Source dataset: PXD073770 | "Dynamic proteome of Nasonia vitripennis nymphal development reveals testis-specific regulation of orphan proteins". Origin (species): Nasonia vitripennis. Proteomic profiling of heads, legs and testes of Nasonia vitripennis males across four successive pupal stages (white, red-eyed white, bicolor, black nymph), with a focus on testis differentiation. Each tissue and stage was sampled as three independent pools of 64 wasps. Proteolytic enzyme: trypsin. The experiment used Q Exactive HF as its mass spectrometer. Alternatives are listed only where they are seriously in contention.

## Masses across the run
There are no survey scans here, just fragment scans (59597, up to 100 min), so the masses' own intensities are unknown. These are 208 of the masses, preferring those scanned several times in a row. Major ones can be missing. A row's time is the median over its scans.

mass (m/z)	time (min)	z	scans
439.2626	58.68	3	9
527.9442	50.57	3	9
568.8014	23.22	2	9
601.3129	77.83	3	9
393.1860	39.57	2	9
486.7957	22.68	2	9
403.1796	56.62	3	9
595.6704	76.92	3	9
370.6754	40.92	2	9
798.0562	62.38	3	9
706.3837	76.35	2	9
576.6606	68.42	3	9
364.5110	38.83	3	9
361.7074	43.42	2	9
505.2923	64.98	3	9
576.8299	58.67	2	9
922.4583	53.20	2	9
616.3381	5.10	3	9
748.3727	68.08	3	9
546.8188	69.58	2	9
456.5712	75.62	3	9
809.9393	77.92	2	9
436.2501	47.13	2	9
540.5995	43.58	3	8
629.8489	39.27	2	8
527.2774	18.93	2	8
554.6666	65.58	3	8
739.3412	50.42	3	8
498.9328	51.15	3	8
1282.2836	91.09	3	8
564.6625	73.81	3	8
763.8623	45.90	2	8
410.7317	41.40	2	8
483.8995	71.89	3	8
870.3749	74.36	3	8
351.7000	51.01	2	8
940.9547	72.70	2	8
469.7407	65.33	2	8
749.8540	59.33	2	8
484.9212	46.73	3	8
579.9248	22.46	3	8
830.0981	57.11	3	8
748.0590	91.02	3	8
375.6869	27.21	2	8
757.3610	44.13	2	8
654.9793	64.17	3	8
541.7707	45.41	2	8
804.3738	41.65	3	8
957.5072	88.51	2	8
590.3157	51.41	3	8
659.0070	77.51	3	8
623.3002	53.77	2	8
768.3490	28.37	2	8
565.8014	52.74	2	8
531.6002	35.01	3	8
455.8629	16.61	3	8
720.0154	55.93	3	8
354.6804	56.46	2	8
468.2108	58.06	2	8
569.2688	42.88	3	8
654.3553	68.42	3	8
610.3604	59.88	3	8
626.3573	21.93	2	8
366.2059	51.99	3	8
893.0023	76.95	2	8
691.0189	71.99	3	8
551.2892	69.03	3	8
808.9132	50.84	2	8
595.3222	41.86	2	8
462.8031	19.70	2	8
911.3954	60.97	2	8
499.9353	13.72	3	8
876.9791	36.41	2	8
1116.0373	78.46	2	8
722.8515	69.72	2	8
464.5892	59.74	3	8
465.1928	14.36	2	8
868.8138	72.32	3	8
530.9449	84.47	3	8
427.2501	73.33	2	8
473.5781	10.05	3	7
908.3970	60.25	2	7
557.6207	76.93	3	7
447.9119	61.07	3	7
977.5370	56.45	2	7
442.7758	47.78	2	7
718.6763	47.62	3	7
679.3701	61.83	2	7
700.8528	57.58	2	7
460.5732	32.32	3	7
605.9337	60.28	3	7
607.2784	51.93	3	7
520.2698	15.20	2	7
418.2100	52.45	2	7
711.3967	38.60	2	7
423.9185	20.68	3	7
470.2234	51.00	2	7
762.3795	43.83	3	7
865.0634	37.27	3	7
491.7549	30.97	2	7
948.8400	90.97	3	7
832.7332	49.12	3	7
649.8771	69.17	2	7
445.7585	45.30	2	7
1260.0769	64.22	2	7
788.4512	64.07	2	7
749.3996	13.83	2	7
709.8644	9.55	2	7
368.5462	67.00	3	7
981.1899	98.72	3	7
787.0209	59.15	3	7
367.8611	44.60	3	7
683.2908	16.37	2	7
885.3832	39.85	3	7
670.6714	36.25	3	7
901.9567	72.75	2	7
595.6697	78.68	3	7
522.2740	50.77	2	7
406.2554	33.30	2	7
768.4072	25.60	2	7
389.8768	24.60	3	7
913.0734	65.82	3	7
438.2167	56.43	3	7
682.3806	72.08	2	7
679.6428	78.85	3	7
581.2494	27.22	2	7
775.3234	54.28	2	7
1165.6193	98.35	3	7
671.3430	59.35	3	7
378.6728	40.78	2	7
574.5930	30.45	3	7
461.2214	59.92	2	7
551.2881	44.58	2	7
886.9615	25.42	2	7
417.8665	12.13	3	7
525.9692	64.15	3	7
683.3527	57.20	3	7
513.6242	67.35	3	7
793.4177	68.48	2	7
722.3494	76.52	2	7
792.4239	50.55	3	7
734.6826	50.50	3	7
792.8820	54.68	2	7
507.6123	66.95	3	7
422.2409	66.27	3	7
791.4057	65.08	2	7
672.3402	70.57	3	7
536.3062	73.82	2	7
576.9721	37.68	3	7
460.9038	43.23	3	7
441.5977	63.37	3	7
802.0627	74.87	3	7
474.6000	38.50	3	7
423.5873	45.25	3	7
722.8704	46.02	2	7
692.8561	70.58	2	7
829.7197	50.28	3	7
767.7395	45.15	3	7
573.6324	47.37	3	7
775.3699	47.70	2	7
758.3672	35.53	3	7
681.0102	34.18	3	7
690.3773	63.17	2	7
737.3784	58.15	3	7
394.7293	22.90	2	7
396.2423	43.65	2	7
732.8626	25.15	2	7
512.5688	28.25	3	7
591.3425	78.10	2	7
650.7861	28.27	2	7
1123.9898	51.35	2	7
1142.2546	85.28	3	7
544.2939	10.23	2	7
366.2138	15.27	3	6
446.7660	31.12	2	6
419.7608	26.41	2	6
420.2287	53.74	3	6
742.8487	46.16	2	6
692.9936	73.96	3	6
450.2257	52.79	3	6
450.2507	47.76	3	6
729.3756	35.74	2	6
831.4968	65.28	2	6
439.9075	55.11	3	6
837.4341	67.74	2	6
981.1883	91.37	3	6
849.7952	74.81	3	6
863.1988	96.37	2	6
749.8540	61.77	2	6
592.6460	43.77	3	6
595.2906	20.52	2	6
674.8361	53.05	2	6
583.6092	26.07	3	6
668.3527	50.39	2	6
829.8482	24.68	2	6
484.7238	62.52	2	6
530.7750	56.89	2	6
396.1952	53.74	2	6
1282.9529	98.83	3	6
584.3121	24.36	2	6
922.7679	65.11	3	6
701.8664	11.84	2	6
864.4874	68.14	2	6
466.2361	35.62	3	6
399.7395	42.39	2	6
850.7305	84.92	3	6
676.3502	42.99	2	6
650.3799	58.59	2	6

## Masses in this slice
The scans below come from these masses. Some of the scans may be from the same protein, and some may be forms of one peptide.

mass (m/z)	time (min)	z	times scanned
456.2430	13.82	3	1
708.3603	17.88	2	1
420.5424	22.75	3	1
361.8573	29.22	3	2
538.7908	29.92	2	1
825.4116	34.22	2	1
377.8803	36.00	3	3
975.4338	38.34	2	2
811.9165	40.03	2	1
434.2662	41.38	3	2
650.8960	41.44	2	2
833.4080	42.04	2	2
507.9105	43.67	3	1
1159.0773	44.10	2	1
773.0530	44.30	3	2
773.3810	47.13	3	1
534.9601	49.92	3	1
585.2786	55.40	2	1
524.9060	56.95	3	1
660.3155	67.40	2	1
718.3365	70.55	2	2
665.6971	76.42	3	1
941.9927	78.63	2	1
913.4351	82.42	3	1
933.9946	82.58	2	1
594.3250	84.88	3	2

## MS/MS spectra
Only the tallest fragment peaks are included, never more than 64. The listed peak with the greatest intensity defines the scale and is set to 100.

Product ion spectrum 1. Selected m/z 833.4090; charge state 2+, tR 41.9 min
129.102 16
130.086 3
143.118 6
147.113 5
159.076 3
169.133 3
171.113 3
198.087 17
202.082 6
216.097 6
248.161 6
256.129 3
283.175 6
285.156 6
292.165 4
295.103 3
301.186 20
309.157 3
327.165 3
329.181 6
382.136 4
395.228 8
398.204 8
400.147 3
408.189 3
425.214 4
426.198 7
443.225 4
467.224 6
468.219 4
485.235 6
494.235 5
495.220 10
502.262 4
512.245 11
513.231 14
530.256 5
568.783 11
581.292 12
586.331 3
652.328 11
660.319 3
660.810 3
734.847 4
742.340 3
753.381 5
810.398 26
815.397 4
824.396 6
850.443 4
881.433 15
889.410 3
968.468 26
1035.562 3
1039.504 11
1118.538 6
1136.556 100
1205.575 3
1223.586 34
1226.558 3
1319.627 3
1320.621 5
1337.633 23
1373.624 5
Matched peaks: [(147.113, "y1"), (248.161, "y2"), (395.228, "y3"), (581.292, "y5"), (652.328, "y6"), (753.381, "y7"), (810.398, "y8"), (881.433, "y9"), (968.468, "y10"), (1039.504, "y11"), (1136.556, "y12"), (568.783, "y12 2+"), (1223.586, "y13"), (1337.633, "y14"), (159.076, "b2"), (216.097, "b3"), (329.181, "b4"), (443.225, "b5"), (530.256, "b6"), (129.102, "y1-H2O"), (130.086, "y1-NH3"), (1118.538, "y12-H2O"), (1205.575, "y13-H2O"), (1319.627, "y14-H2O"), (660.319, "y14-H2O 2+"), (660.810, "y14-NH3 2+"), (198.087, "b3-H2O"), (425.214, "b5-H2O"), (426.198, "b5-NH3"), (512.245, "b6-H2O"), (513.231, "b6-NH3"), (301.186, "a4"), (502.262, "a6"), (824.396, "prec-H2O 2+"), (143.118, "internal GL-CO"), (171.113, "internal GL"), (202.082, "internal NS"), (256.129, "internal SPA"), (285.156, "internal GLN"), (327.165, "internal PASA"), (485.235, "internal PASAGT")]
Peptide call: GTGLNSPASAGTAGEFTK [secure, 99%]
Source protein: Chitinase (A0A7M7QHC3)

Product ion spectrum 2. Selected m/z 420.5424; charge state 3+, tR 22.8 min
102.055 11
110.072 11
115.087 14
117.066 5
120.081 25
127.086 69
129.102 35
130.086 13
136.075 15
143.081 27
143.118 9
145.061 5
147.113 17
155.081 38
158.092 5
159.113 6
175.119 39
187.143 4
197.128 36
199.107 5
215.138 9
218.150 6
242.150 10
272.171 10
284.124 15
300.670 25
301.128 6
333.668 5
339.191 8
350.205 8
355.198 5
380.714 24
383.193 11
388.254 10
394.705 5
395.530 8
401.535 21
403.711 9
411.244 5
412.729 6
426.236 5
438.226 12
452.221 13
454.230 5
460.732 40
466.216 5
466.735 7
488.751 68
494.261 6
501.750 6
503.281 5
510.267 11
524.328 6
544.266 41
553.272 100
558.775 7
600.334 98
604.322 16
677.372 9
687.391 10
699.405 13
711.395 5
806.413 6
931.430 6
Matched peaks: [(175.119, "y1"), (604.322, "y5"), (380.714, "y6 2+"), (438.226, "y7 2+"), (488.751, "y8 2+"), (553.272, "y9 2+"), (401.535, "y10 3+"), (155.081, "b2"), (284.124, "b3"), (158.092, "y1-NH3"), (544.266, "y9-H2O 2+"), (127.086, "a2"), (102.055, "immonium E"), (120.081, "immonium F")]
Peptide call: GPETDRPNFAR [secure, 99%]
Source protein: Chitinase (A0A7M7QHC3)

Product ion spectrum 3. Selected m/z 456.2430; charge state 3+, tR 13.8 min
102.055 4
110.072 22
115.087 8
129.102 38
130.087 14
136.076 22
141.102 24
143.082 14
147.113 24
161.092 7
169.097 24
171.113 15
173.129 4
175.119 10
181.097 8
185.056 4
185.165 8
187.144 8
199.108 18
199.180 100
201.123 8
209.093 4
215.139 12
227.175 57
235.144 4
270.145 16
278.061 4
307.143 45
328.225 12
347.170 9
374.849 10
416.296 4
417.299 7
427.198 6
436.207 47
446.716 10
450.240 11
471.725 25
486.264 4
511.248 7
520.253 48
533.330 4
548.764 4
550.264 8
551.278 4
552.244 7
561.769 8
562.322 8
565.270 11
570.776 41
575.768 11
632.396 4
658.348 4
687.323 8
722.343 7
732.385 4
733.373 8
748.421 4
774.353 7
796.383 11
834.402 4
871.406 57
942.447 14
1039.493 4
Matched peaks: [(147.113, "y1"), (307.143, "y2"), (550.264, "y4"), (687.323, "y5"), (774.353, "y6"), (871.406, "y7"), (436.207, "y7 2+"), (942.447, "y8"), (471.725, "y8 2+"), (1039.493, "y9"), (520.253, "y9 2+"), (347.170, "y9 3+"), (570.776, "y10 2+"), (227.175, "b2"), (328.225, "b3"), (129.102, "y1-H2O"), (130.087, "y1-NH3"), (427.198, "y7-H2O 2+"), (511.248, "y9-H2O 2+"), (561.769, "y10-H2O 2+"), (199.180, "a2"), (450.240, "prec-H2O 3+"), (141.102, "internal PA-CO"), (169.097, "internal PA"), (171.113, "internal TP-CO"), (181.097, "internal TP-H2O"), (187.144, "internal LT-CO"), (199.108, "internal TP"), (215.139, "internal LT"), (270.145, "internal TPA"), (565.270, "internal PSHKD"), (110.072, "immonium H")]
Peptide call: LLTPAPSHKDC(+57.02)K [secure, 99%]
Source protein: Chitinase (A0A7M7QHC3)

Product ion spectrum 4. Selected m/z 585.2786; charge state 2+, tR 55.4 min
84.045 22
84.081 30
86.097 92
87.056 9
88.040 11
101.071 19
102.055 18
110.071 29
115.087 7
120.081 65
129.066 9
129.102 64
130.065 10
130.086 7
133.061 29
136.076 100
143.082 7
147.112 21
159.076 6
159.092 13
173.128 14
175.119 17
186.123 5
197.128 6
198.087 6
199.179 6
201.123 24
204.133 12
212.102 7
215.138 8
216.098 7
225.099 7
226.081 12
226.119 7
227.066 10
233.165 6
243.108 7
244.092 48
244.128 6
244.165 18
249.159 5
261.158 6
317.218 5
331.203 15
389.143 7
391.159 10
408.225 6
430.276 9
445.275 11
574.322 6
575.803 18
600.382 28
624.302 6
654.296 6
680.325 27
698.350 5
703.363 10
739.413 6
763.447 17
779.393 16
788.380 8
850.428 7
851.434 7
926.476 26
Matched peaks: [(147.112, "y1"), (244.165, "y2"), (680.325, "y6"), (779.393, "y7"), (244.092, "b2"), (391.159, "b3"), (129.102, "y1-H2O"), (130.086, "y1-NH3"), (226.081, "b2-H2O"), (227.066, "b2-NH3"), (88.040, "a1"), (216.098, "a2"), (84.045, "immonium Q-NH3"), (84.081, "immonium K-NH3"), (101.071, "immonium Q"), (120.081, "immonium F")]
Peptide call: DQFVSFDSPK [secure, 99%]
Source protein: Chitinase (A0A7M7QHC3)

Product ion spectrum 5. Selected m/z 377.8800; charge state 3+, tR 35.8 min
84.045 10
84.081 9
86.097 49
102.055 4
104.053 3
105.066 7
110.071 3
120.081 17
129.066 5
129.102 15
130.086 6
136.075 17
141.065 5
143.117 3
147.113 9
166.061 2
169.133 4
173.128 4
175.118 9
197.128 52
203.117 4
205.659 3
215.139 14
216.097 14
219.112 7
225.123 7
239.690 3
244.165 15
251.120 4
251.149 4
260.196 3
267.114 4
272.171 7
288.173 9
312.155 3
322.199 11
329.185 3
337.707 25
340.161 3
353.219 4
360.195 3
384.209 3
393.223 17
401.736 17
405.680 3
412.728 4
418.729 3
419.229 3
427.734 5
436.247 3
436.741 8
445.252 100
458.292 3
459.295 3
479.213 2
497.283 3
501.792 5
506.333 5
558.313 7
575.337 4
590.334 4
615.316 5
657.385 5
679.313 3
Matched peaks: [(175.118, "y1"), (272.171, "y2"), (575.337, "y4"), (288.173, "y4 2+"), (337.707, "y5 2+"), (401.736, "y6 2+"), (445.252, "y7 2+"), (501.792, "y8 2+"), (558.313, "y4-NH3"), (657.385, "y5-NH3"), (393.223, "y6-NH3 2+"), (436.247, "y7-H2O 2+"), (436.741, "y7-NH3 2+"), (225.123, "b2-H2O"), (312.155, "b3-H2O"), (102.055, "a1"), (215.139, "a2"), (216.097, "internal SQ"), (84.045, "immonium E-H2O"), (86.097, "immonium L/I"), (120.081, "immonium F")]
Peptide call: ELSQVFRPR [secure, 99%]
Source protein: Chitinase (A0A7M7QHC3)

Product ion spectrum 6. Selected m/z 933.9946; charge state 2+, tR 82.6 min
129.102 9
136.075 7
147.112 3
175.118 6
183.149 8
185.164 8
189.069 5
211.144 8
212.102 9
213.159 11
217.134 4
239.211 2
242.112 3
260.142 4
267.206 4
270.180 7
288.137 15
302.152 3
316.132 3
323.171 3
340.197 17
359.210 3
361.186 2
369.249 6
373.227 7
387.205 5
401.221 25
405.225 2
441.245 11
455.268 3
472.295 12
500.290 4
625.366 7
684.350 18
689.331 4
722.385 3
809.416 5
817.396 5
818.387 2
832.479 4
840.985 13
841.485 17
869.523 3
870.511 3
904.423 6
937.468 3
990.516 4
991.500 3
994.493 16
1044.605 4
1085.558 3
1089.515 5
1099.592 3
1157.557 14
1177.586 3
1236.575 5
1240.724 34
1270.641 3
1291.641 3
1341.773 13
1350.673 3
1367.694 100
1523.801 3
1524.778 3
Matched peaks: [(175.118, "y1"), (722.385, "y6"), (809.416, "y7"), (937.468, "y8"), (994.493, "y9"), (1157.557, "y10"), (1270.641, "y11"), (1367.694, "y12"), (684.350, "y12 2+"), (213.159, "b2"), (401.221, "b4"), (500.290, "b5"), (1350.673, "y12-NH3"), (185.164, "a2"), (373.227, "a4"), (472.295, "a5"), (183.149, "internal PL-CO"), (189.069, "internal MG"), (211.144, "internal PL"), (288.137, "internal VMG"), (387.205, "internal VMGV"), (136.075, "immonium Y")]
Peptide call: LVMGVPLYGQSFSLAER [secure, 99%]
Source protein: Chitinase (A0A7M7QHC3)
Likely also present: SGPFGQIFRPDNFVFGQSGAGNNWAK [z=3] - y1 147.112, b3 242.112, y6 689.331, y8 817.396, y9 904.423, b9 990.516, y12 1236.575

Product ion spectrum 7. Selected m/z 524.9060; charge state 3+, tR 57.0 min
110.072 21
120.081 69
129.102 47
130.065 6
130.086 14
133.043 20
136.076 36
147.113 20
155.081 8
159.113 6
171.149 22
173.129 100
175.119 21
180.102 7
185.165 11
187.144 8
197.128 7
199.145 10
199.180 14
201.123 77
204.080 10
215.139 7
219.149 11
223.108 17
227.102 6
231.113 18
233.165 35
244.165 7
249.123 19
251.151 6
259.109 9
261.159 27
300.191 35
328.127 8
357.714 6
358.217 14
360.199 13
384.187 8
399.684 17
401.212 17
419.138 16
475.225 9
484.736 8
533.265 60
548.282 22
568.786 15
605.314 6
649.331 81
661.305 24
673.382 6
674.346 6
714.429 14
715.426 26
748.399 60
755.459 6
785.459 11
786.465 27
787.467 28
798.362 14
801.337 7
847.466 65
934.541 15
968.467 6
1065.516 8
Matched peaks: [(175.119, "y1"), (360.199, "y3"), (475.225, "y4"), (661.305, "y5"), (798.362, "y6"), (399.684, "y6 2+"), (968.467, "y8"), (484.736, "y8 2+"), (1065.516, "y9"), (533.265, "y9 2+"), (568.786, "y10 2+"), (259.109, "b2-H2O"), (419.138, "b3-H2O"), (249.123, "a2"), (110.072, "immonium H"), (120.081, "immonium F"), (133.043, "immonium C(cam)")]
Peptide call: EFC(+57.02)APGLHWDANR [secure, 99%]
Source protein: Chitinase (A0A7M7QHC3)

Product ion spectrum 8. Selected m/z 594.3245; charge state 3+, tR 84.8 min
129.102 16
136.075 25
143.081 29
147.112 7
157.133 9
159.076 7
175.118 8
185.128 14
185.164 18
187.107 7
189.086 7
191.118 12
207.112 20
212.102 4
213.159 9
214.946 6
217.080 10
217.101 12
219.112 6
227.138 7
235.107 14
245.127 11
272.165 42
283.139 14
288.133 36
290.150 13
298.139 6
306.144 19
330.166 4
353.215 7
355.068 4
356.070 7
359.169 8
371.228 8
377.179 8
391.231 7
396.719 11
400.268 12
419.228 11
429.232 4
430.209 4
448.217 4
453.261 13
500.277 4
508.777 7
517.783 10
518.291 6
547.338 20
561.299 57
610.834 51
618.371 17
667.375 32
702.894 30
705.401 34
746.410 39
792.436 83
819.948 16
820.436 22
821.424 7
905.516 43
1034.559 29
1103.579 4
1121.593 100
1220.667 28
Matched peaks: [(175.118, "y1"), (400.268, "y3"), (547.338, "y4"), (618.371, "y5"), (705.401, "y6"), (792.436, "y7"), (396.719, "y7 2+"), (905.516, "y8"), (453.261, "y8 2+"), (1034.559, "y9"), (517.783, "y9 2+"), (1121.593, "y10"), (1220.667, "y11"), (610.834, "y11 2+"), (667.375, "y12 2+"), (702.894, "y13 2+"), (746.410, "y14 2+"), (819.948, "y15 2+"), (143.081, "b2"), (290.150, "b3"), (377.179, "b4"), (448.217, "b5"), (561.299, "b6"), (508.777, "y9-H2O 2+"), (1103.579, "y10-H2O"), (359.169, "b4-H2O"), (430.209, "b5-H2O"), (157.133, "internal AL-CO"), (159.076, "internal SA"), (185.128, "internal AL"), (185.164, "internal LV-CO"), (187.107, "internal VS"), (189.086, "internal SE-CO"), (191.118, "internal AF-CO"), (207.112, "internal FS-CO"), (213.159, "internal LV"), (217.080, "internal SE"), (219.112, "internal AF"), (235.107, "internal FS"), (288.133, "internal AFS-H2O"), (306.144, "internal AFS"), (330.166, "internal SEL"), (371.228, "internal SALV"), (419.228, "internal FSAL"), (429.232, "internal LVSE")]
Peptide call: AAFSALVSELSSAFKPR [secure, 99%]
Source protein: Chitinase (A0A7M7QHC3)

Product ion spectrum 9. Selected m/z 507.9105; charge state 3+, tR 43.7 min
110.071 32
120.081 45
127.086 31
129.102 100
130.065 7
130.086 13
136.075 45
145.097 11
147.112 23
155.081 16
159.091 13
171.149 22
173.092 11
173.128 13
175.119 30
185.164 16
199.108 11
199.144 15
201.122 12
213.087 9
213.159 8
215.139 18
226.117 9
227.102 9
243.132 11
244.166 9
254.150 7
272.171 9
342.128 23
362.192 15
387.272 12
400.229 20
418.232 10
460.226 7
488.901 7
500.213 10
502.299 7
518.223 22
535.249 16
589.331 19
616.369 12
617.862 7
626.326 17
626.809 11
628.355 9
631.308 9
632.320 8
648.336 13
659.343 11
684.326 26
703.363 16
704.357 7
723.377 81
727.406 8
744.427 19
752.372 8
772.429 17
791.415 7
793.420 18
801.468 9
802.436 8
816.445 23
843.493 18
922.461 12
Matched peaks: [(175.119, "y1"), (387.272, "y3"), (502.299, "y4"), (589.331, "y5"), (793.420, "y7"), (922.461, "y8"), (626.809, "y11 2+"), (684.326, "y12 2+"), (488.901, "y13 3+"), (155.081, "b2"), (127.086, "a2"), (120.081, "immonium F")]
Peptide call: GPDSDKEGFSDLVR [secure, 99%]
Source protein: Chitinase (A0A7M7QHC3)

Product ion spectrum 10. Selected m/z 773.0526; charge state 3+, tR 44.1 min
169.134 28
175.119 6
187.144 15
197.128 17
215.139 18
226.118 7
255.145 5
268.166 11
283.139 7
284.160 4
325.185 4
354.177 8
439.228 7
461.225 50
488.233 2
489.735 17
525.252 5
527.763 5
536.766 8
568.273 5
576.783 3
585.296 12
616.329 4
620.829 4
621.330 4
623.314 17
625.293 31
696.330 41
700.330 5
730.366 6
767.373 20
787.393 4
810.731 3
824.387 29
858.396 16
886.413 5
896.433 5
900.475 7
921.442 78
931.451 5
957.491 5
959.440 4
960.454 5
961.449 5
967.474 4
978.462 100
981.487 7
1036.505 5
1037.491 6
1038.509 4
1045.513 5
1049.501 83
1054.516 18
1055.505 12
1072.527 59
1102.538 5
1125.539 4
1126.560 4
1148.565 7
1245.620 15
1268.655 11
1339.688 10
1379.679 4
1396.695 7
Matched peaks: [(175.119, "y1"), (439.228, "y3"), (568.273, "y4"), (625.293, "y5"), (696.330, "y6"), (767.373, "y7"), (824.387, "y8"), (921.442, "y9"), (461.225, "y9 2+"), (978.462, "y10"), (489.735, "y10 2+"), (1049.501, "y11"), (525.252, "y11 2+"), (1148.565, "y12"), (1245.620, "y13"), (623.314, "y13 2+"), (1102.538, "y23 2+"), (215.139, "b2"), (488.233, "b5"), (616.329, "b6"), (730.366, "b7"), (787.393, "b8"), (900.475, "b9"), (957.491, "b10"), (1072.527, "b11"), (536.766, "b11 2+"), (585.296, "b12 2+"), (1268.655, "b13"), (1339.688, "b14"), (1396.695, "b15"), (960.454, "y10-H2O"), (700.330, "y15-H2O 2+"), (197.128, "b2-H2O"), (284.160, "b3-H2O"), (1054.516, "b11-H2O"), (1055.505, "b11-NH3"), (527.763, "b11-H2O 2+"), (576.783, "b12-NH3 2+"), (1379.679, "b15-NH3"), (931.451, "b21-NH3 2+"), (187.144, "a2"), (226.118, "internal AGP"), (268.166, "internal PVA"), (283.139, "internal AGPG"), (325.185, "internal PVAG"), (354.177, "internal PGAAG")]
Peptide call: LTSADKNGLGDPVAGPGAAGEYTR [secure, 99%]
Source protein: Chitinase (A0A7M7QHC3)

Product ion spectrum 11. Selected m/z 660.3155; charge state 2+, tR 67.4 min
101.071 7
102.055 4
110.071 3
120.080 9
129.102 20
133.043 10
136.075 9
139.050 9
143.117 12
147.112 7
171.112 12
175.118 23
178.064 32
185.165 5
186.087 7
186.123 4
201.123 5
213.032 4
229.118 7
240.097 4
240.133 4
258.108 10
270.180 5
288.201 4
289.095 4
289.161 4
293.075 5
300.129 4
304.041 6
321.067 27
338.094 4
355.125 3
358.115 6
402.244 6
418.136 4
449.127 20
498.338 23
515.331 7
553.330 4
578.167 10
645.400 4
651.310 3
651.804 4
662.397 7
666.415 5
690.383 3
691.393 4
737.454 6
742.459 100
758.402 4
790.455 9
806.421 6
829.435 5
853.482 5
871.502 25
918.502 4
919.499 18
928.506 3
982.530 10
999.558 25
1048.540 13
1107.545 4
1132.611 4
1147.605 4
Matched peaks: [(175.118, "y1"), (288.201, "y2"), (498.338, "y4"), (645.400, "y5"), (742.459, "y6"), (871.502, "y7"), (999.558, "y8"), (321.067, "b2"), (449.127, "b3"), (578.167, "b4"), (853.482, "y7-H2O"), (982.530, "y8-NH3"), (133.043, "a1"), (293.075, "a2"), (651.310, "prec-H2O 2+"), (651.804, "prec-NH3 2+"), (240.097, "internal QE-H2O"), (258.108, "internal QE"), (289.095, "internal C(+57.02)Q"), (418.136, "internal C(+57.02)QE"), (101.071, "immonium Q"), (102.055, "immonium E"), (120.080, "immonium F")]
Peptide call: C(+57.02)C(+57.02)QEPFPLLR [secure, 99%]
Source protein: Chitinase (A0A7M7QHC3)

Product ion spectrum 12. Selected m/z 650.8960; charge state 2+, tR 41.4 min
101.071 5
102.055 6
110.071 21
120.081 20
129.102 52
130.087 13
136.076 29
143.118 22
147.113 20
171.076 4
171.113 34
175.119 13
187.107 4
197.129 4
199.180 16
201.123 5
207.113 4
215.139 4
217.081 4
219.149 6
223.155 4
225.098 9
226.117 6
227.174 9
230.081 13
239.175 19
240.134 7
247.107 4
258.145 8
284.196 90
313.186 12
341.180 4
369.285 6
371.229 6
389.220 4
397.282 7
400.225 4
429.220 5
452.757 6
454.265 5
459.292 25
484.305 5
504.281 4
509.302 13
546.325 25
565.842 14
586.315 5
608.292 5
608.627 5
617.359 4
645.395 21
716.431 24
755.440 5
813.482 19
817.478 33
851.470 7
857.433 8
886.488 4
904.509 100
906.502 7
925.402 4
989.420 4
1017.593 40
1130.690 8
Matched peaks: [(147.113, "y1"), (459.292, "y4"), (546.325, "y5"), (645.395, "y6"), (716.431, "y7"), (817.478, "y8"), (904.509, "y9"), (452.757, "y9 2+"), (1017.593, "y10"), (509.302, "y10 2+"), (565.842, "y11 2+"), (171.113, "b2"), (284.196, "b3"), (397.282, "b4"), (129.102, "y1-H2O"), (130.087, "y1-NH3"), (143.118, "a2"), (369.285, "a4"), (187.107, "internal VS"), (199.180, "internal LL-CO"), (201.123, "internal LS"), (227.174, "internal LL"), (240.134, "internal AVS-H2O"), (258.145, "internal AVS"), (313.186, "internal PSK")]
Peptide call: GLLLSTAVSPSKK [secure, 99%]
Source protein: Chitinase (A0A7M7QHC3)

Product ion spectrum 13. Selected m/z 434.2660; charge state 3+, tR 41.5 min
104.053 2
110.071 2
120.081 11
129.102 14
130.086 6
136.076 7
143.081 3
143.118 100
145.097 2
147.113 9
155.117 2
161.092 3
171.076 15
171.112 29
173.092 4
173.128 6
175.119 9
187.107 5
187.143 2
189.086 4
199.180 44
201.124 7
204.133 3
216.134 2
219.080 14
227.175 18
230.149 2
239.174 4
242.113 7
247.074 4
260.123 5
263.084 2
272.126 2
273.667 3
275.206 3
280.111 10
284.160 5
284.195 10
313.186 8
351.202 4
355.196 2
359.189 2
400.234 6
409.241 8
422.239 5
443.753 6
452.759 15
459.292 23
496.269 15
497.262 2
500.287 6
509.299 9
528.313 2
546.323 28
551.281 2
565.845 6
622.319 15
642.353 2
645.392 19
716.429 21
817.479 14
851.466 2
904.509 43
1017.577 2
The same neutral mass as scan 12, at another charge and at about the same time. The peaks in common include that scan's y5, y6, y7, y8, y9, y9 2+, y10 2+ and y11 2+.
Matched peaks: [(147.113, "y1"), (275.206, "y2"), (459.292, "y4"), (230.149, "y4 2+"), (546.323, "y5"), (273.667, "y5 2+"), (645.392, "y6"), (716.429, "y7"), (817.479, "y8"), (409.241, "y8 2+"), (904.509, "y9"), (452.759, "y9 2+"), (509.299, "y10 2+"), (565.845, "y11 2+"), (171.112, "b2"), (284.195, "b3"), (129.102, "y1-H2O"), (130.086, "y1-NH3"), (528.313, "y5-H2O"), (400.234, "y8-H2O 2+"), (443.753, "y9-H2O 2+"), (143.118, "a2"), (145.097, "internal TA-CO"), (161.092, "internal ST-CO"), (171.076, "internal ST-H2O"), (173.092, "internal TA"), (173.128, "internal LS-CO"), (187.107, "internal VS"), (189.086, "internal ST"), (199.180, "internal LL-CO"), (201.124, "internal LS"), (216.134, "internal SK"), (227.175, "internal LL"), (242.113, "internal STA-H2O"), (260.123, "internal STA"), (272.126, "internal SPS"), (284.160, "internal VSP"), (313.186, "internal PSK"), (355.196, "internal AVSP"), (359.189, "internal STAV")]
Peptide call: GLLLSTAVSPSKK [secure, 99%]
Source protein: Chitinase (A0A7M7QHC3)
Likely also present: DMAEAFGK [z=2] - y2 204.133, b2 247.074, y3 351.202, y4 422.239, y5 551.281, y6 622.319

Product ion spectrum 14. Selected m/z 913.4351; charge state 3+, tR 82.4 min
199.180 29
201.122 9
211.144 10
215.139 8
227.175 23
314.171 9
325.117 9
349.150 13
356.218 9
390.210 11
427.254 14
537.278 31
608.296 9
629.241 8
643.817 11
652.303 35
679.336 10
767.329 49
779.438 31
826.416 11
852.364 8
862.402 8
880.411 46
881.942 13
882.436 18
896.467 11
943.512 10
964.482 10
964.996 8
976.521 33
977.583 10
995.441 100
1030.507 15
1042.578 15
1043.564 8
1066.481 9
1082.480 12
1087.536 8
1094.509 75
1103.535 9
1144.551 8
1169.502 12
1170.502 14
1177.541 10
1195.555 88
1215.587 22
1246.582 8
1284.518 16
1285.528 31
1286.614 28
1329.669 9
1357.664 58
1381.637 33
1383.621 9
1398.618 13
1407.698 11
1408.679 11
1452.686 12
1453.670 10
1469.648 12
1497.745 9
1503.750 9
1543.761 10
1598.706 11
Matched peaks: [(390.210, "y3"), (537.278, "y4"), (652.303, "y5"), (767.329, "y6"), (880.411, "y7"), (995.441, "y8"), (1094.509, "y9"), (1195.555, "y10"), (1381.637, "y11"), (1452.686, "y12"), (349.150, "b3"), (826.416, "b7"), (1030.507, "b9"), (1087.536, "b10"), (1144.551, "b11"), (1215.587, "b12"), (608.296, "b12 2+"), (1286.614, "b13"), (643.817, "b13 2+"), (1357.664, "b14"), (679.336, "b14 2+"), (862.402, "y7-H2O"), (1177.541, "y10-H2O"), (1329.669, "a14"), (199.180, "internal IL-CO"), (201.122, "internal TV"), (227.175, "internal IL")]
Peptide call: GQYILNHGFGGAAAWTVDLDDFTNR [secure, 99%]
Source protein: Chitinase (A0A7M7QHC3)

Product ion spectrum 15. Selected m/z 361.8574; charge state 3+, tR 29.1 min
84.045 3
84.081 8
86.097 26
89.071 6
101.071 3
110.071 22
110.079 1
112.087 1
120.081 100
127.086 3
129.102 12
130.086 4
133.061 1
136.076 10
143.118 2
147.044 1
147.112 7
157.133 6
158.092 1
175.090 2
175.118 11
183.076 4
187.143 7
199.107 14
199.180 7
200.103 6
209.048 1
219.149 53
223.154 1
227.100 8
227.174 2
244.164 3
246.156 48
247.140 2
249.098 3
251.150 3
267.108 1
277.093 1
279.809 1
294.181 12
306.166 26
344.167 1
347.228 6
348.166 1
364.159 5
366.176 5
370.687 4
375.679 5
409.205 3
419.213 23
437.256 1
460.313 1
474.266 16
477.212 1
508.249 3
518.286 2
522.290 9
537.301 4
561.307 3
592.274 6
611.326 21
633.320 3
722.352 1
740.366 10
Matched peaks: [(175.118, "y1"), (246.156, "y2"), (474.266, "y4"), (611.326, "y5"), (306.166, "y5 2+"), (740.366, "y6"), (370.687, "y6 2+"), (419.213, "y7 2+"), (279.809, "y7 3+"), (247.140, "b2"), (158.092, "y1-NH3"), (722.352, "y6-H2O"), (219.149, "a2"), (199.107, "internal PE-CO"), (223.154, "internal HL-CO"), (227.100, "internal PE"), (249.098, "internal EH-H2O"), (251.150, "internal HL"), (267.108, "internal EH"), (364.159, "internal PEH"), (366.176, "internal HLD"), (592.274, "internal PEHLD"), (84.045, "immonium E-H2O"), (86.097, "immonium L/I"), (110.071, "immonium H"), (112.087, "immonium R-NH3"), (120.081, "immonium F")]
Peptide call: FVPEHLDAR [secure, 99%]
Source protein: Chitinase (A0A7M7QHC3)

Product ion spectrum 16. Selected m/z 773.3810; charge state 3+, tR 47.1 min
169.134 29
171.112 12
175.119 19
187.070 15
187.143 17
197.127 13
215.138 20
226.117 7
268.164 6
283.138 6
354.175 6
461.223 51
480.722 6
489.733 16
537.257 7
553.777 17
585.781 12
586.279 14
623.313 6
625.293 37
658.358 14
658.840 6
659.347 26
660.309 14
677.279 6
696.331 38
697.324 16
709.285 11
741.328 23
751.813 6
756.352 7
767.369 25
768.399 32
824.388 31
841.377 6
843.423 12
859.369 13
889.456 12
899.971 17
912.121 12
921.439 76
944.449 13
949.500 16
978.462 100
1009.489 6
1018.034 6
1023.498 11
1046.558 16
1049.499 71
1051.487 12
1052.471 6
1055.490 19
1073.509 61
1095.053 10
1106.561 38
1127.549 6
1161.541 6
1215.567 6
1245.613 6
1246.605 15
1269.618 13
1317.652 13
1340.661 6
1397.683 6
Relative to scan 10, the neutral mass is about 0.99 Da heavier. Shared peaks include that scan's y8, y9, y9 2+, y10, y10 2+, y11, y13 and y13 2+. Shifted by that mass, divided by the ion's charge: scan 10's b11 to 1073.509, b11 2+ to 537.257, b12 2+ to 585.781, b13 to 1269.618, b14 to 1340.661.
Matched peaks: [(175.119, "y1"), (625.293, "y5"), (696.331, "y6"), (767.369, "y7"), (824.388, "y8"), (921.439, "y9"), (461.223, "y9 2+"), (978.462, "y10"), (489.733, "y10 2+"), (1049.499, "y11"), (1245.613, "y13"), (623.313, "y13 2+"), (215.138, "b2"), (1073.509, "b11"), (537.257, "b11 2+"), (585.781, "b12 2+"), (1269.618, "b13"), (1340.661, "b14"), (1397.683, "b15"), (197.127, "b2-H2O"), (1055.490, "b11-H2O"), (187.143, "a2"), (171.112, "internal GL"), (187.070, "internal AD"), (226.117, "internal AGP"), (268.164, "internal PVA"), (283.138, "internal AGPG"), (354.175, "internal PGAAG"), (586.279, "b12 2+ iso1")]
Peptide call: LTSADKN(+0.98)GLGDPVAGPGAAGEYTR [favoured, 80%]
Source protein: Chitinase (A0A7M7QHC3), if the peptide is right

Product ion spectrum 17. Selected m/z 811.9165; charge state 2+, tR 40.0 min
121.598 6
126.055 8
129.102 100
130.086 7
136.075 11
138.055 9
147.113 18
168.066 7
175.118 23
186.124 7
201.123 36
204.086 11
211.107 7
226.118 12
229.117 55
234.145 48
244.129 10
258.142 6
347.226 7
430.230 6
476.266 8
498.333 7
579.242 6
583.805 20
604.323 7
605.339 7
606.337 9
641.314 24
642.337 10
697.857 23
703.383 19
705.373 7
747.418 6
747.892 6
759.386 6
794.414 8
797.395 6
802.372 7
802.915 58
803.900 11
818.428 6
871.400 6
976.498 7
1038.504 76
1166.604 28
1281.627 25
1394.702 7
Matched peaks: [(147.113, "y1"), (234.145, "y2"), (347.226, "y3"), (476.266, "y4"), (604.323, "y5"), (703.383, "y6"), (818.428, "y7"), (1038.504, "y9"), (1166.604, "y10"), (583.805, "y10 2+"), (1281.627, "y11"), (641.314, "y11 2+"), (1394.702, "y12"), (697.857, "y12 2+"), (229.117, "b2"), (642.337, "b6"), (129.102, "y1-H2O"), (130.086, "y1-NH3"), (211.107, "b2-H2O"), (201.123, "a2"), (802.915, "prec-H2O 2+"), (186.124, "internal KG"), (244.129, "internal DK"), (136.075, "immonium Y")]
Peptide call: EVIDKGYDVQEISK [secure, 99%]
Source protein: Chitinase (A0A7M7QHC3)

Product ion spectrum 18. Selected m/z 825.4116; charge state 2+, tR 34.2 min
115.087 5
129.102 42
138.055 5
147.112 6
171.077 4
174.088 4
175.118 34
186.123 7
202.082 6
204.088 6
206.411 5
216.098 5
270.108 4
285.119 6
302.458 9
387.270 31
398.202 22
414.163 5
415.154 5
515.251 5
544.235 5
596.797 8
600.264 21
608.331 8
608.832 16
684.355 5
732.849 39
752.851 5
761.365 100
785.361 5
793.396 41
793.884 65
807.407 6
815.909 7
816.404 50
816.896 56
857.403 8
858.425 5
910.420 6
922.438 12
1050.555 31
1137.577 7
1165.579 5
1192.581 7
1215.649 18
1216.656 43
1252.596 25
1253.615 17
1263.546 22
Compared with scan 9, this peptide measures about 128.10 Da heavier. Shared peaks include that scan's y1 and y3. Moved by the same mass: that scan's y8 to 1050.555 (y9 here).
Matched peaks: [(175.118, "y1"), (387.270, "y3"), (1050.555, "y9"), (1165.579, "y10"), (732.849, "y13 2+"), (761.365, "y14 2+"), (186.123, "b2"), (398.202, "b4"), (600.264, "b6"), (857.403, "b8"), (1263.546, "b12"), (752.851, "y14-NH3 2+"), (816.404, "prec-H2O 2+"), (816.896, "prec-NH3 2+"), (270.108, "internal GPD")]
Peptide call: KGPDSDKEGFSDLVR [secure, 99%]
Source protein: Chitinase (A0A7M7QHC3)

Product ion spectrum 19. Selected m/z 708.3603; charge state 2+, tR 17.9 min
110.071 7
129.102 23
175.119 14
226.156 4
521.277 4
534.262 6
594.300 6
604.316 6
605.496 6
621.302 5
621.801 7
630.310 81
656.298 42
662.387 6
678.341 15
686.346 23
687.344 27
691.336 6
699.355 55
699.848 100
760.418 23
Matched peaks: [(175.119, "y1"), (604.316, "y5"), (760.418, "y6"), (630.310, "y11 2+"), (656.298, "b6"), (621.302, "b11 2+"), (699.355, "prec-H2O 2+"), (699.848, "prec-NH3 2+"), (621.801, "b11 2+ iso1")]
Peptide call: RGPETDRPNFAR [probable, 90%]
Source protein: Chitinase (A0A7M7QHC3)

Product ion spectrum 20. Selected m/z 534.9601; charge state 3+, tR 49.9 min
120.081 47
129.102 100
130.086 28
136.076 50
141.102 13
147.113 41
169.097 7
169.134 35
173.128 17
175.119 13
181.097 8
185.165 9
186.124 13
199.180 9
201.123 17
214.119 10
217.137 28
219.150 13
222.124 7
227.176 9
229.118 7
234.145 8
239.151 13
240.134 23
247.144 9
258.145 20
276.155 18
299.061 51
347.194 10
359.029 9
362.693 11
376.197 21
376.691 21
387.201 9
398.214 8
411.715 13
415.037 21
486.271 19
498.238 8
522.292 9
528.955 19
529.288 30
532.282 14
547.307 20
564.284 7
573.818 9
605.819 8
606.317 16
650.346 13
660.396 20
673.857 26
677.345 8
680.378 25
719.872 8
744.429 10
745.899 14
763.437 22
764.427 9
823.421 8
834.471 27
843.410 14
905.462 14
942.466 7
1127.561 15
Matched peaks: [(147.113, "y1"), (276.155, "y2"), (522.292, "y4"), (650.346, "y5"), (763.437, "y6"), (834.471, "y7"), (486.271, "y8 2+"), (673.857, "y11 2+"), (129.102, "y1-H2O"), (130.086, "y1-NH3"), (258.145, "y2-H2O"), (239.151, "b2-H2O"), (240.134, "b2-NH3"), (120.081, "b2-H2O 2+"), (387.201, "b3-NH3"), (376.197, "b6-H2O 2+"), (376.691, "b6-NH3 2+"), (411.715, "b7-H2O 2+"), (532.282, "b9-H2O 2+"), (605.819, "b10-H2O 2+"), (606.317, "b10-NH3 2+"), (719.872, "b12-H2O 2+"), (528.955, "prec-H2O 3+"), (529.288, "prec-NH3 3+"), (201.123, "internal VE-CO"), (219.150, "internal FV-CO"), (229.118, "internal VE"), (247.144, "internal FV")]
Peptide call: QKFVEHALQFVEK [secure, 99%]
Source protein: Chitinase (A0A7M7QHC3)

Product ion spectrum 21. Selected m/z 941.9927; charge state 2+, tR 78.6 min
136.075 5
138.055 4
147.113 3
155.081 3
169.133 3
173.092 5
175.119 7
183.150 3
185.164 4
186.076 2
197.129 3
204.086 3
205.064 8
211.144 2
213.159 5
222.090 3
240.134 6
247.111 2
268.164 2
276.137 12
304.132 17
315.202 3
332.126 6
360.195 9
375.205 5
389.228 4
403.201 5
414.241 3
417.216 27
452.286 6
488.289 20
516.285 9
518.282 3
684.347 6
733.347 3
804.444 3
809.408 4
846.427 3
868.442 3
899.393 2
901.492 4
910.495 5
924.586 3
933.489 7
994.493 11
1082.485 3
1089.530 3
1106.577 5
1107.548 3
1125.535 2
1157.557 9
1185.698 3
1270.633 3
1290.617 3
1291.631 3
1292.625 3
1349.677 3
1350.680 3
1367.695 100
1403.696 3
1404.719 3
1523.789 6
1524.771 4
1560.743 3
Relative to scan 6, the neutral mass is about 16.00 Da heavier. The peaks in common include that scan's b2, y1, y7, y9, y10, y11, y12 and y12 2+. Shifted by that mass: that scan's b4 to 417.216, b5 to 516.285.
Matched peaks: [(175.119, "y1"), (809.408, "y7"), (994.493, "y9"), (1157.557, "y10"), (1270.633, "y11"), (1367.695, "y12"), (684.347, "y12 2+"), (1523.789, "y14"), (213.159, "b2"), (360.195, "b3"), (417.216, "b4"), (516.285, "b5"), (1349.677, "y12-H2O"), (1350.680, "y12-NH3"), (452.286, "b5-CH4SO"), (1291.631, "b12-NH3"), (185.164, "a2"), (488.289, "a5"), (169.133, "internal VP-CO"), (183.150, "internal PL-CO"), (197.129, "internal VP"), (205.064, "internal M(+15.99)G"), (211.144, "internal PL"), (247.111, "internal VM(+15.99)"), (304.132, "internal VM(+15.99)G"), (403.201, "internal VM(+15.99)GV"), (136.075, "immonium Y"), (1292.625, "b12-NH3 iso1")]
Peptide call: LVM(+15.99)GVPLYGQSFSLAER [secure, 99%]
Source protein: Chitinase (A0A7M7QHC3)

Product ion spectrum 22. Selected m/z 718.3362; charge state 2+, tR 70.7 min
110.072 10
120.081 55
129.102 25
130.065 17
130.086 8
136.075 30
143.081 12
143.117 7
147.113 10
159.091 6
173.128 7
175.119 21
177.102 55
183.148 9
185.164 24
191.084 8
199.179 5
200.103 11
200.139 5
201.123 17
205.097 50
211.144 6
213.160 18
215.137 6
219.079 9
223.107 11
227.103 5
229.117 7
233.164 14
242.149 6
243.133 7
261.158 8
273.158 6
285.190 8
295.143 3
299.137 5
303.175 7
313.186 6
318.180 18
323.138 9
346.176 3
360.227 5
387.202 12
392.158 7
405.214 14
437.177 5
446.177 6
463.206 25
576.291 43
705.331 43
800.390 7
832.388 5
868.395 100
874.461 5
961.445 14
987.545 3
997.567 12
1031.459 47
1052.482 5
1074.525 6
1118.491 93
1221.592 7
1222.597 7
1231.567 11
Matched peaks: [(175.119, "y1"), (303.175, "y2"), (463.206, "y3"), (576.291, "y4"), (705.331, "y5"), (868.395, "y6"), (1031.459, "y7"), (1118.491, "y8"), (1231.567, "y9"), (205.097, "b2"), (318.180, "b3"), (405.214, "b4"), (446.177, "y3-NH3"), (387.202, "b4-H2O"), (177.102, "a2"), (173.128, "internal LS-CO"), (201.123, "internal LS"), (215.137, "internal EI-CO"), (233.164, "internal FL-CO"), (243.133, "internal EI"), (261.158, "internal FL"), (120.081, "immonium F"), (136.075, "immonium Y")]
Peptide call: GFLSYYEIC(+57.02)QR [secure, 99%]
Source protein: Chitinase (A0A7M7QHC3)

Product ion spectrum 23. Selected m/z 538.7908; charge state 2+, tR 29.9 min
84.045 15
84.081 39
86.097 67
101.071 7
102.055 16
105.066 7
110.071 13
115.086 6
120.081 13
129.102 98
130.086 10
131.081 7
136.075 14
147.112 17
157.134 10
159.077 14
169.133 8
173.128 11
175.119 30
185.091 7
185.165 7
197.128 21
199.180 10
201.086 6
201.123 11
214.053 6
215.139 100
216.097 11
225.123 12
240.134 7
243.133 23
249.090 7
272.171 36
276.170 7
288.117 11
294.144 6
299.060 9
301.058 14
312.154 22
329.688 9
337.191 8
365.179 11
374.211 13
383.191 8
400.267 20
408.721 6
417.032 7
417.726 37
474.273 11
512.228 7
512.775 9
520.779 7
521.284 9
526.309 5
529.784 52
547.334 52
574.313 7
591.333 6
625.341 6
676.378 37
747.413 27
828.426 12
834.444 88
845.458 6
Matched peaks: [(175.119, "y1"), (272.171, "y2"), (400.267, "y3"), (547.334, "y4"), (676.378, "y5"), (747.413, "y6"), (374.211, "y6 2+"), (834.444, "y7"), (417.726, "y7 2+"), (474.273, "y8 2+"), (243.133, "b2"), (329.688, "y5-H2O 2+"), (408.721, "y7-H2O 2+"), (225.123, "b2-H2O"), (312.154, "b3-H2O"), (383.191, "b4-H2O"), (102.055, "a1"), (215.139, "a2"), (529.784, "prec-H2O 2+"), (131.081, "internal SA-CO"), (159.077, "internal SA"), (173.128, "internal LS-CO"), (201.086, "internal AE"), (201.123, "internal LS"), (276.170, "internal FK"), (288.117, "internal SAE"), (84.045, "immonium E-H2O"), (84.081, "immonium K-NH3"), (86.097, "immonium L/I"), (120.081, "immonium F")]
Peptide call: ELSAEFKPR [secure, 99%]
Source protein: Chitinase (A0A7M7QHC3)

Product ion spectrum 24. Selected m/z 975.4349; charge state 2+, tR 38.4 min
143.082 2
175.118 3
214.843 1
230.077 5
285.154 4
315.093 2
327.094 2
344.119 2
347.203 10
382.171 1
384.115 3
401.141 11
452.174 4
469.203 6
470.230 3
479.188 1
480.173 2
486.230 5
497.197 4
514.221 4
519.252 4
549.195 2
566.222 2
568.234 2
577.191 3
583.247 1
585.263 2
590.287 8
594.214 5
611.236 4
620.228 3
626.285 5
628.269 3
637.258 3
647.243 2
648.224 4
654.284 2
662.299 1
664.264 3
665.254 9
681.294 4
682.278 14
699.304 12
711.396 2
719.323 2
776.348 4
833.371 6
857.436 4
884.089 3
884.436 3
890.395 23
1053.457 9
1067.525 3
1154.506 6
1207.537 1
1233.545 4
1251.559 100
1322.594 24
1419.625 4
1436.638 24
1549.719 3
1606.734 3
Matched peaks: [(175.118, "y1"), (347.203, "y3"), (519.252, "y5"), (590.287, "y6"), (719.323, "y7"), (776.348, "y8"), (833.371, "y9"), (890.395, "y10"), (1053.457, "y11"), (1154.506, "y12"), (1251.559, "y13"), (626.285, "y13 2+"), (1322.594, "y14"), (1436.638, "y15"), (1549.719, "y16"), (1606.734, "y17"), (230.077, "b2"), (344.119, "b3"), (401.141, "b4"), (514.221, "b5"), (628.269, "b6"), (699.304, "b7"), (1233.545, "y13-H2O"), (327.094, "b3-NH3"), (384.115, "b4-NH3"), (497.197, "b5-NH3"), (611.236, "b6-NH3"), (681.294, "b7-H2O"), (682.278, "b7-NH3"), (486.230, "a5"), (285.154, "internal NGL")]
Peptide call: NDNGLNAPTYGGGEAGDATR [secure, 99%]
Source protein: Chitinase (A0A7M7QHC3)

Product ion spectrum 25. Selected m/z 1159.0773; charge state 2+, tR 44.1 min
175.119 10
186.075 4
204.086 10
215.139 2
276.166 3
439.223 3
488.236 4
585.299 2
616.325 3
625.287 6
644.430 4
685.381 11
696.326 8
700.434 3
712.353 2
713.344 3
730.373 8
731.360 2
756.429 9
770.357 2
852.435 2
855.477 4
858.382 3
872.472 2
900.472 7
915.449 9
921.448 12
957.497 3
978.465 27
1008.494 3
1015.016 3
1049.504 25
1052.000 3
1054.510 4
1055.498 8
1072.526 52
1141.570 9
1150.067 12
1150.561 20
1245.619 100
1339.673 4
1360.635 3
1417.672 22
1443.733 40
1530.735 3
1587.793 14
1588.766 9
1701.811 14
Same neutral mass as scan 10, at another charge and at about the same time. The peaks in common include scan 10's y1, y3, y5, y6, y9, y10, y11 and y13.
Matched peaks: [(175.119, "y1"), (276.166, "y2"), (439.223, "y3"), (625.287, "y5"), (696.326, "y6"), (921.448, "y9"), (978.465, "y10"), (1049.504, "y11"), (1245.619, "y13"), (1360.635, "y14"), (1417.672, "y15"), (1530.735, "y16"), (1587.793, "y17"), (1701.811, "y18"), (915.449, "y19 2+"), (1008.494, "y21 2+"), (1052.000, "y22 2+"), (215.139, "b2"), (488.236, "b5"), (616.325, "b6"), (730.373, "b7"), (900.472, "b9"), (957.497, "b10"), (1072.526, "b11"), (585.299, "b12 2+"), (1339.673, "b14"), (712.353, "b7-H2O"), (713.344, "b7-NH3"), (770.357, "b8-NH3"), (1054.510, "b11-H2O"), (1055.498, "b11-NH3"), (1150.067, "prec-H2O 2+"), (1150.561, "prec-NH3 2+")]
Peptide call: LTSADKNGLGDPVAGPGAAGEYTR [secure, 99%]
Source protein: Chitinase (A0A7M7QHC3)

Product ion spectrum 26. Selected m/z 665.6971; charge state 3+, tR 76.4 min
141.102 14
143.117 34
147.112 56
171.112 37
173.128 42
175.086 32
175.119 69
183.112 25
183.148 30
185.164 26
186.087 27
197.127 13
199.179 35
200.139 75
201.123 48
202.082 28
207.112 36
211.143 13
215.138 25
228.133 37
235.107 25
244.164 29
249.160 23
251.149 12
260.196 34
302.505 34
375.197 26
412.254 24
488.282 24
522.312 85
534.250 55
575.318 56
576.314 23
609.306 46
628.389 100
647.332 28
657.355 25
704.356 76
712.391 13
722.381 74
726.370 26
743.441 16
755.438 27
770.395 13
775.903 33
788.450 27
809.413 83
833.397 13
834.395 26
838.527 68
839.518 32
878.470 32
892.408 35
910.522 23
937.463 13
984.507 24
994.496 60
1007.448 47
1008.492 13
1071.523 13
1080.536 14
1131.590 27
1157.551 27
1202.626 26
Compared with scan 6, the neutral mass is about 128.09 Da heavier. Recurring here: that scan's y1, y6, y7, y8, y9 and y10. Shifted by that mass: that scan's b5 to 628.389 (b6 here).
Matched peaks: [(175.119, "y1"), (375.197, "y3"), (488.282, "y4"), (575.318, "y5"), (722.381, "y6"), (809.413, "y7"), (937.463, "y8"), (994.496, "y9"), (1157.551, "y10"), (628.389, "b6"), (838.527, "b8")]
Peptide call: KLVMGVPLYGQSFSLAER [secure, 99%]
Source protein: Chitinase (A0A7M7QHC3)
Likely also present: NIVAC(+57.02)GAGFVDGMGLGDNTK [z=3] - y1 147.112, b2 228.133, y5 534.250, y6 647.332, y7 704.356, y10 1007.448

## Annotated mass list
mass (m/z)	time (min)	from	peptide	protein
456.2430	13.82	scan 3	LLTPAPSHKDC(+57.02)K	Chitinase (A0A7M7QHC3)
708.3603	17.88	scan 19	RGPETDRPNFAR	Chitinase (A0A7M7QHC3)
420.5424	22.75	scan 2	GPETDRPNFAR	Chitinase (A0A7M7QHC3)
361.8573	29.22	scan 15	FVPEHLDAR	Chitinase (A0A7M7QHC3)
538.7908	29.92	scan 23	ELSAEFKPR	Chitinase (A0A7M7QHC3)
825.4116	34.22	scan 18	KGPDSDKEGFSDLVR	Chitinase (A0A7M7QHC3)
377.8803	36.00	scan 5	ELSQVFRPR	Chitinase (A0A7M7QHC3)
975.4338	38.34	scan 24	NDNGLNAPTYGGGEAGDATR	Chitinase (A0A7M7QHC3)
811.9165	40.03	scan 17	EVIDKGYDVQEISK	Chitinase (A0A7M7QHC3)
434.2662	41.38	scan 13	GLLLSTAVSPSKK	Chitinase (A0A7M7QHC3)
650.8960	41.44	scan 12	GLLLSTAVSPSKK	Chitinase (A0A7M7QHC3)
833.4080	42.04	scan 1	GTGLNSPASAGTAGEFTK	Chitinase (A0A7M7QHC3)
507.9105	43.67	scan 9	GPDSDKEGFSDLVR	Chitinase (A0A7M7QHC3)
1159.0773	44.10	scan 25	LTSADKNGLGDPVAGPGAAGEYTR	Chitinase (A0A7M7QHC3)
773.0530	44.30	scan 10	LTSADKNGLGDPVAGPGAAGEYTR	Chitinase (A0A7M7QHC3)
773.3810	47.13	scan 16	LTSADKN(+0.98)GLGDPVAGPGAAGEYTR (uncertain)	Chitinase (A0A7M7QHC3), if the peptide is right
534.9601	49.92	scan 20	QKFVEHALQFVEK	Chitinase (A0A7M7QHC3)
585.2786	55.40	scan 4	DQFVSFDSPK	Chitinase (A0A7M7QHC3)
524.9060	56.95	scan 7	EFC(+57.02)APGLHWDANR	Chitinase (A0A7M7QHC3)
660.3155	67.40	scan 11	C(+57.02)C(+57.02)QEPFPLLR	Chitinase (A0A7M7QHC3)
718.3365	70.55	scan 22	GFLSYYEIC(+57.02)QR	Chitinase (A0A7M7QHC3)
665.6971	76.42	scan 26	KLVMGVPLYGQSFSLAER	Chitinase (A0A7M7QHC3)
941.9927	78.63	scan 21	LVM(+15.99)GVPLYGQSFSLAER	Chitinase (A0A7M7QHC3)
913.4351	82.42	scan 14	GQYILNHGFGGAAAWTVDLDDFTNR	Chitinase (A0A7M7QHC3)
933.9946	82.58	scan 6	LVMGVPLYGQSFSLAER	Chitinase (A0A7M7QHC3)
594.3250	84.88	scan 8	AAFSALVSELSSAFKPR	Chitinase (A0A7M7QHC3)

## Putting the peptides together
- Scans 1, 2, 3, 4, 5, 6, 7, 8, 9, 10, 11, 12, 13, 14, 15, 17, 18, 19, 20, 21, 22, 23, 24, 25 and 26: 22 peptides of Chitinase (A0A7M7QHC3). These scans cover residues 232-240, 344-355, 382-395, 464-487, 518-527, 533-567, 576-587, 737-749, 1081-1093, 1115-1151, 1239-1256, 1541-1549, 1630-1667, 1670-1680 and 2084-2100 of its 2321 residues. Scan 16 may belong here too.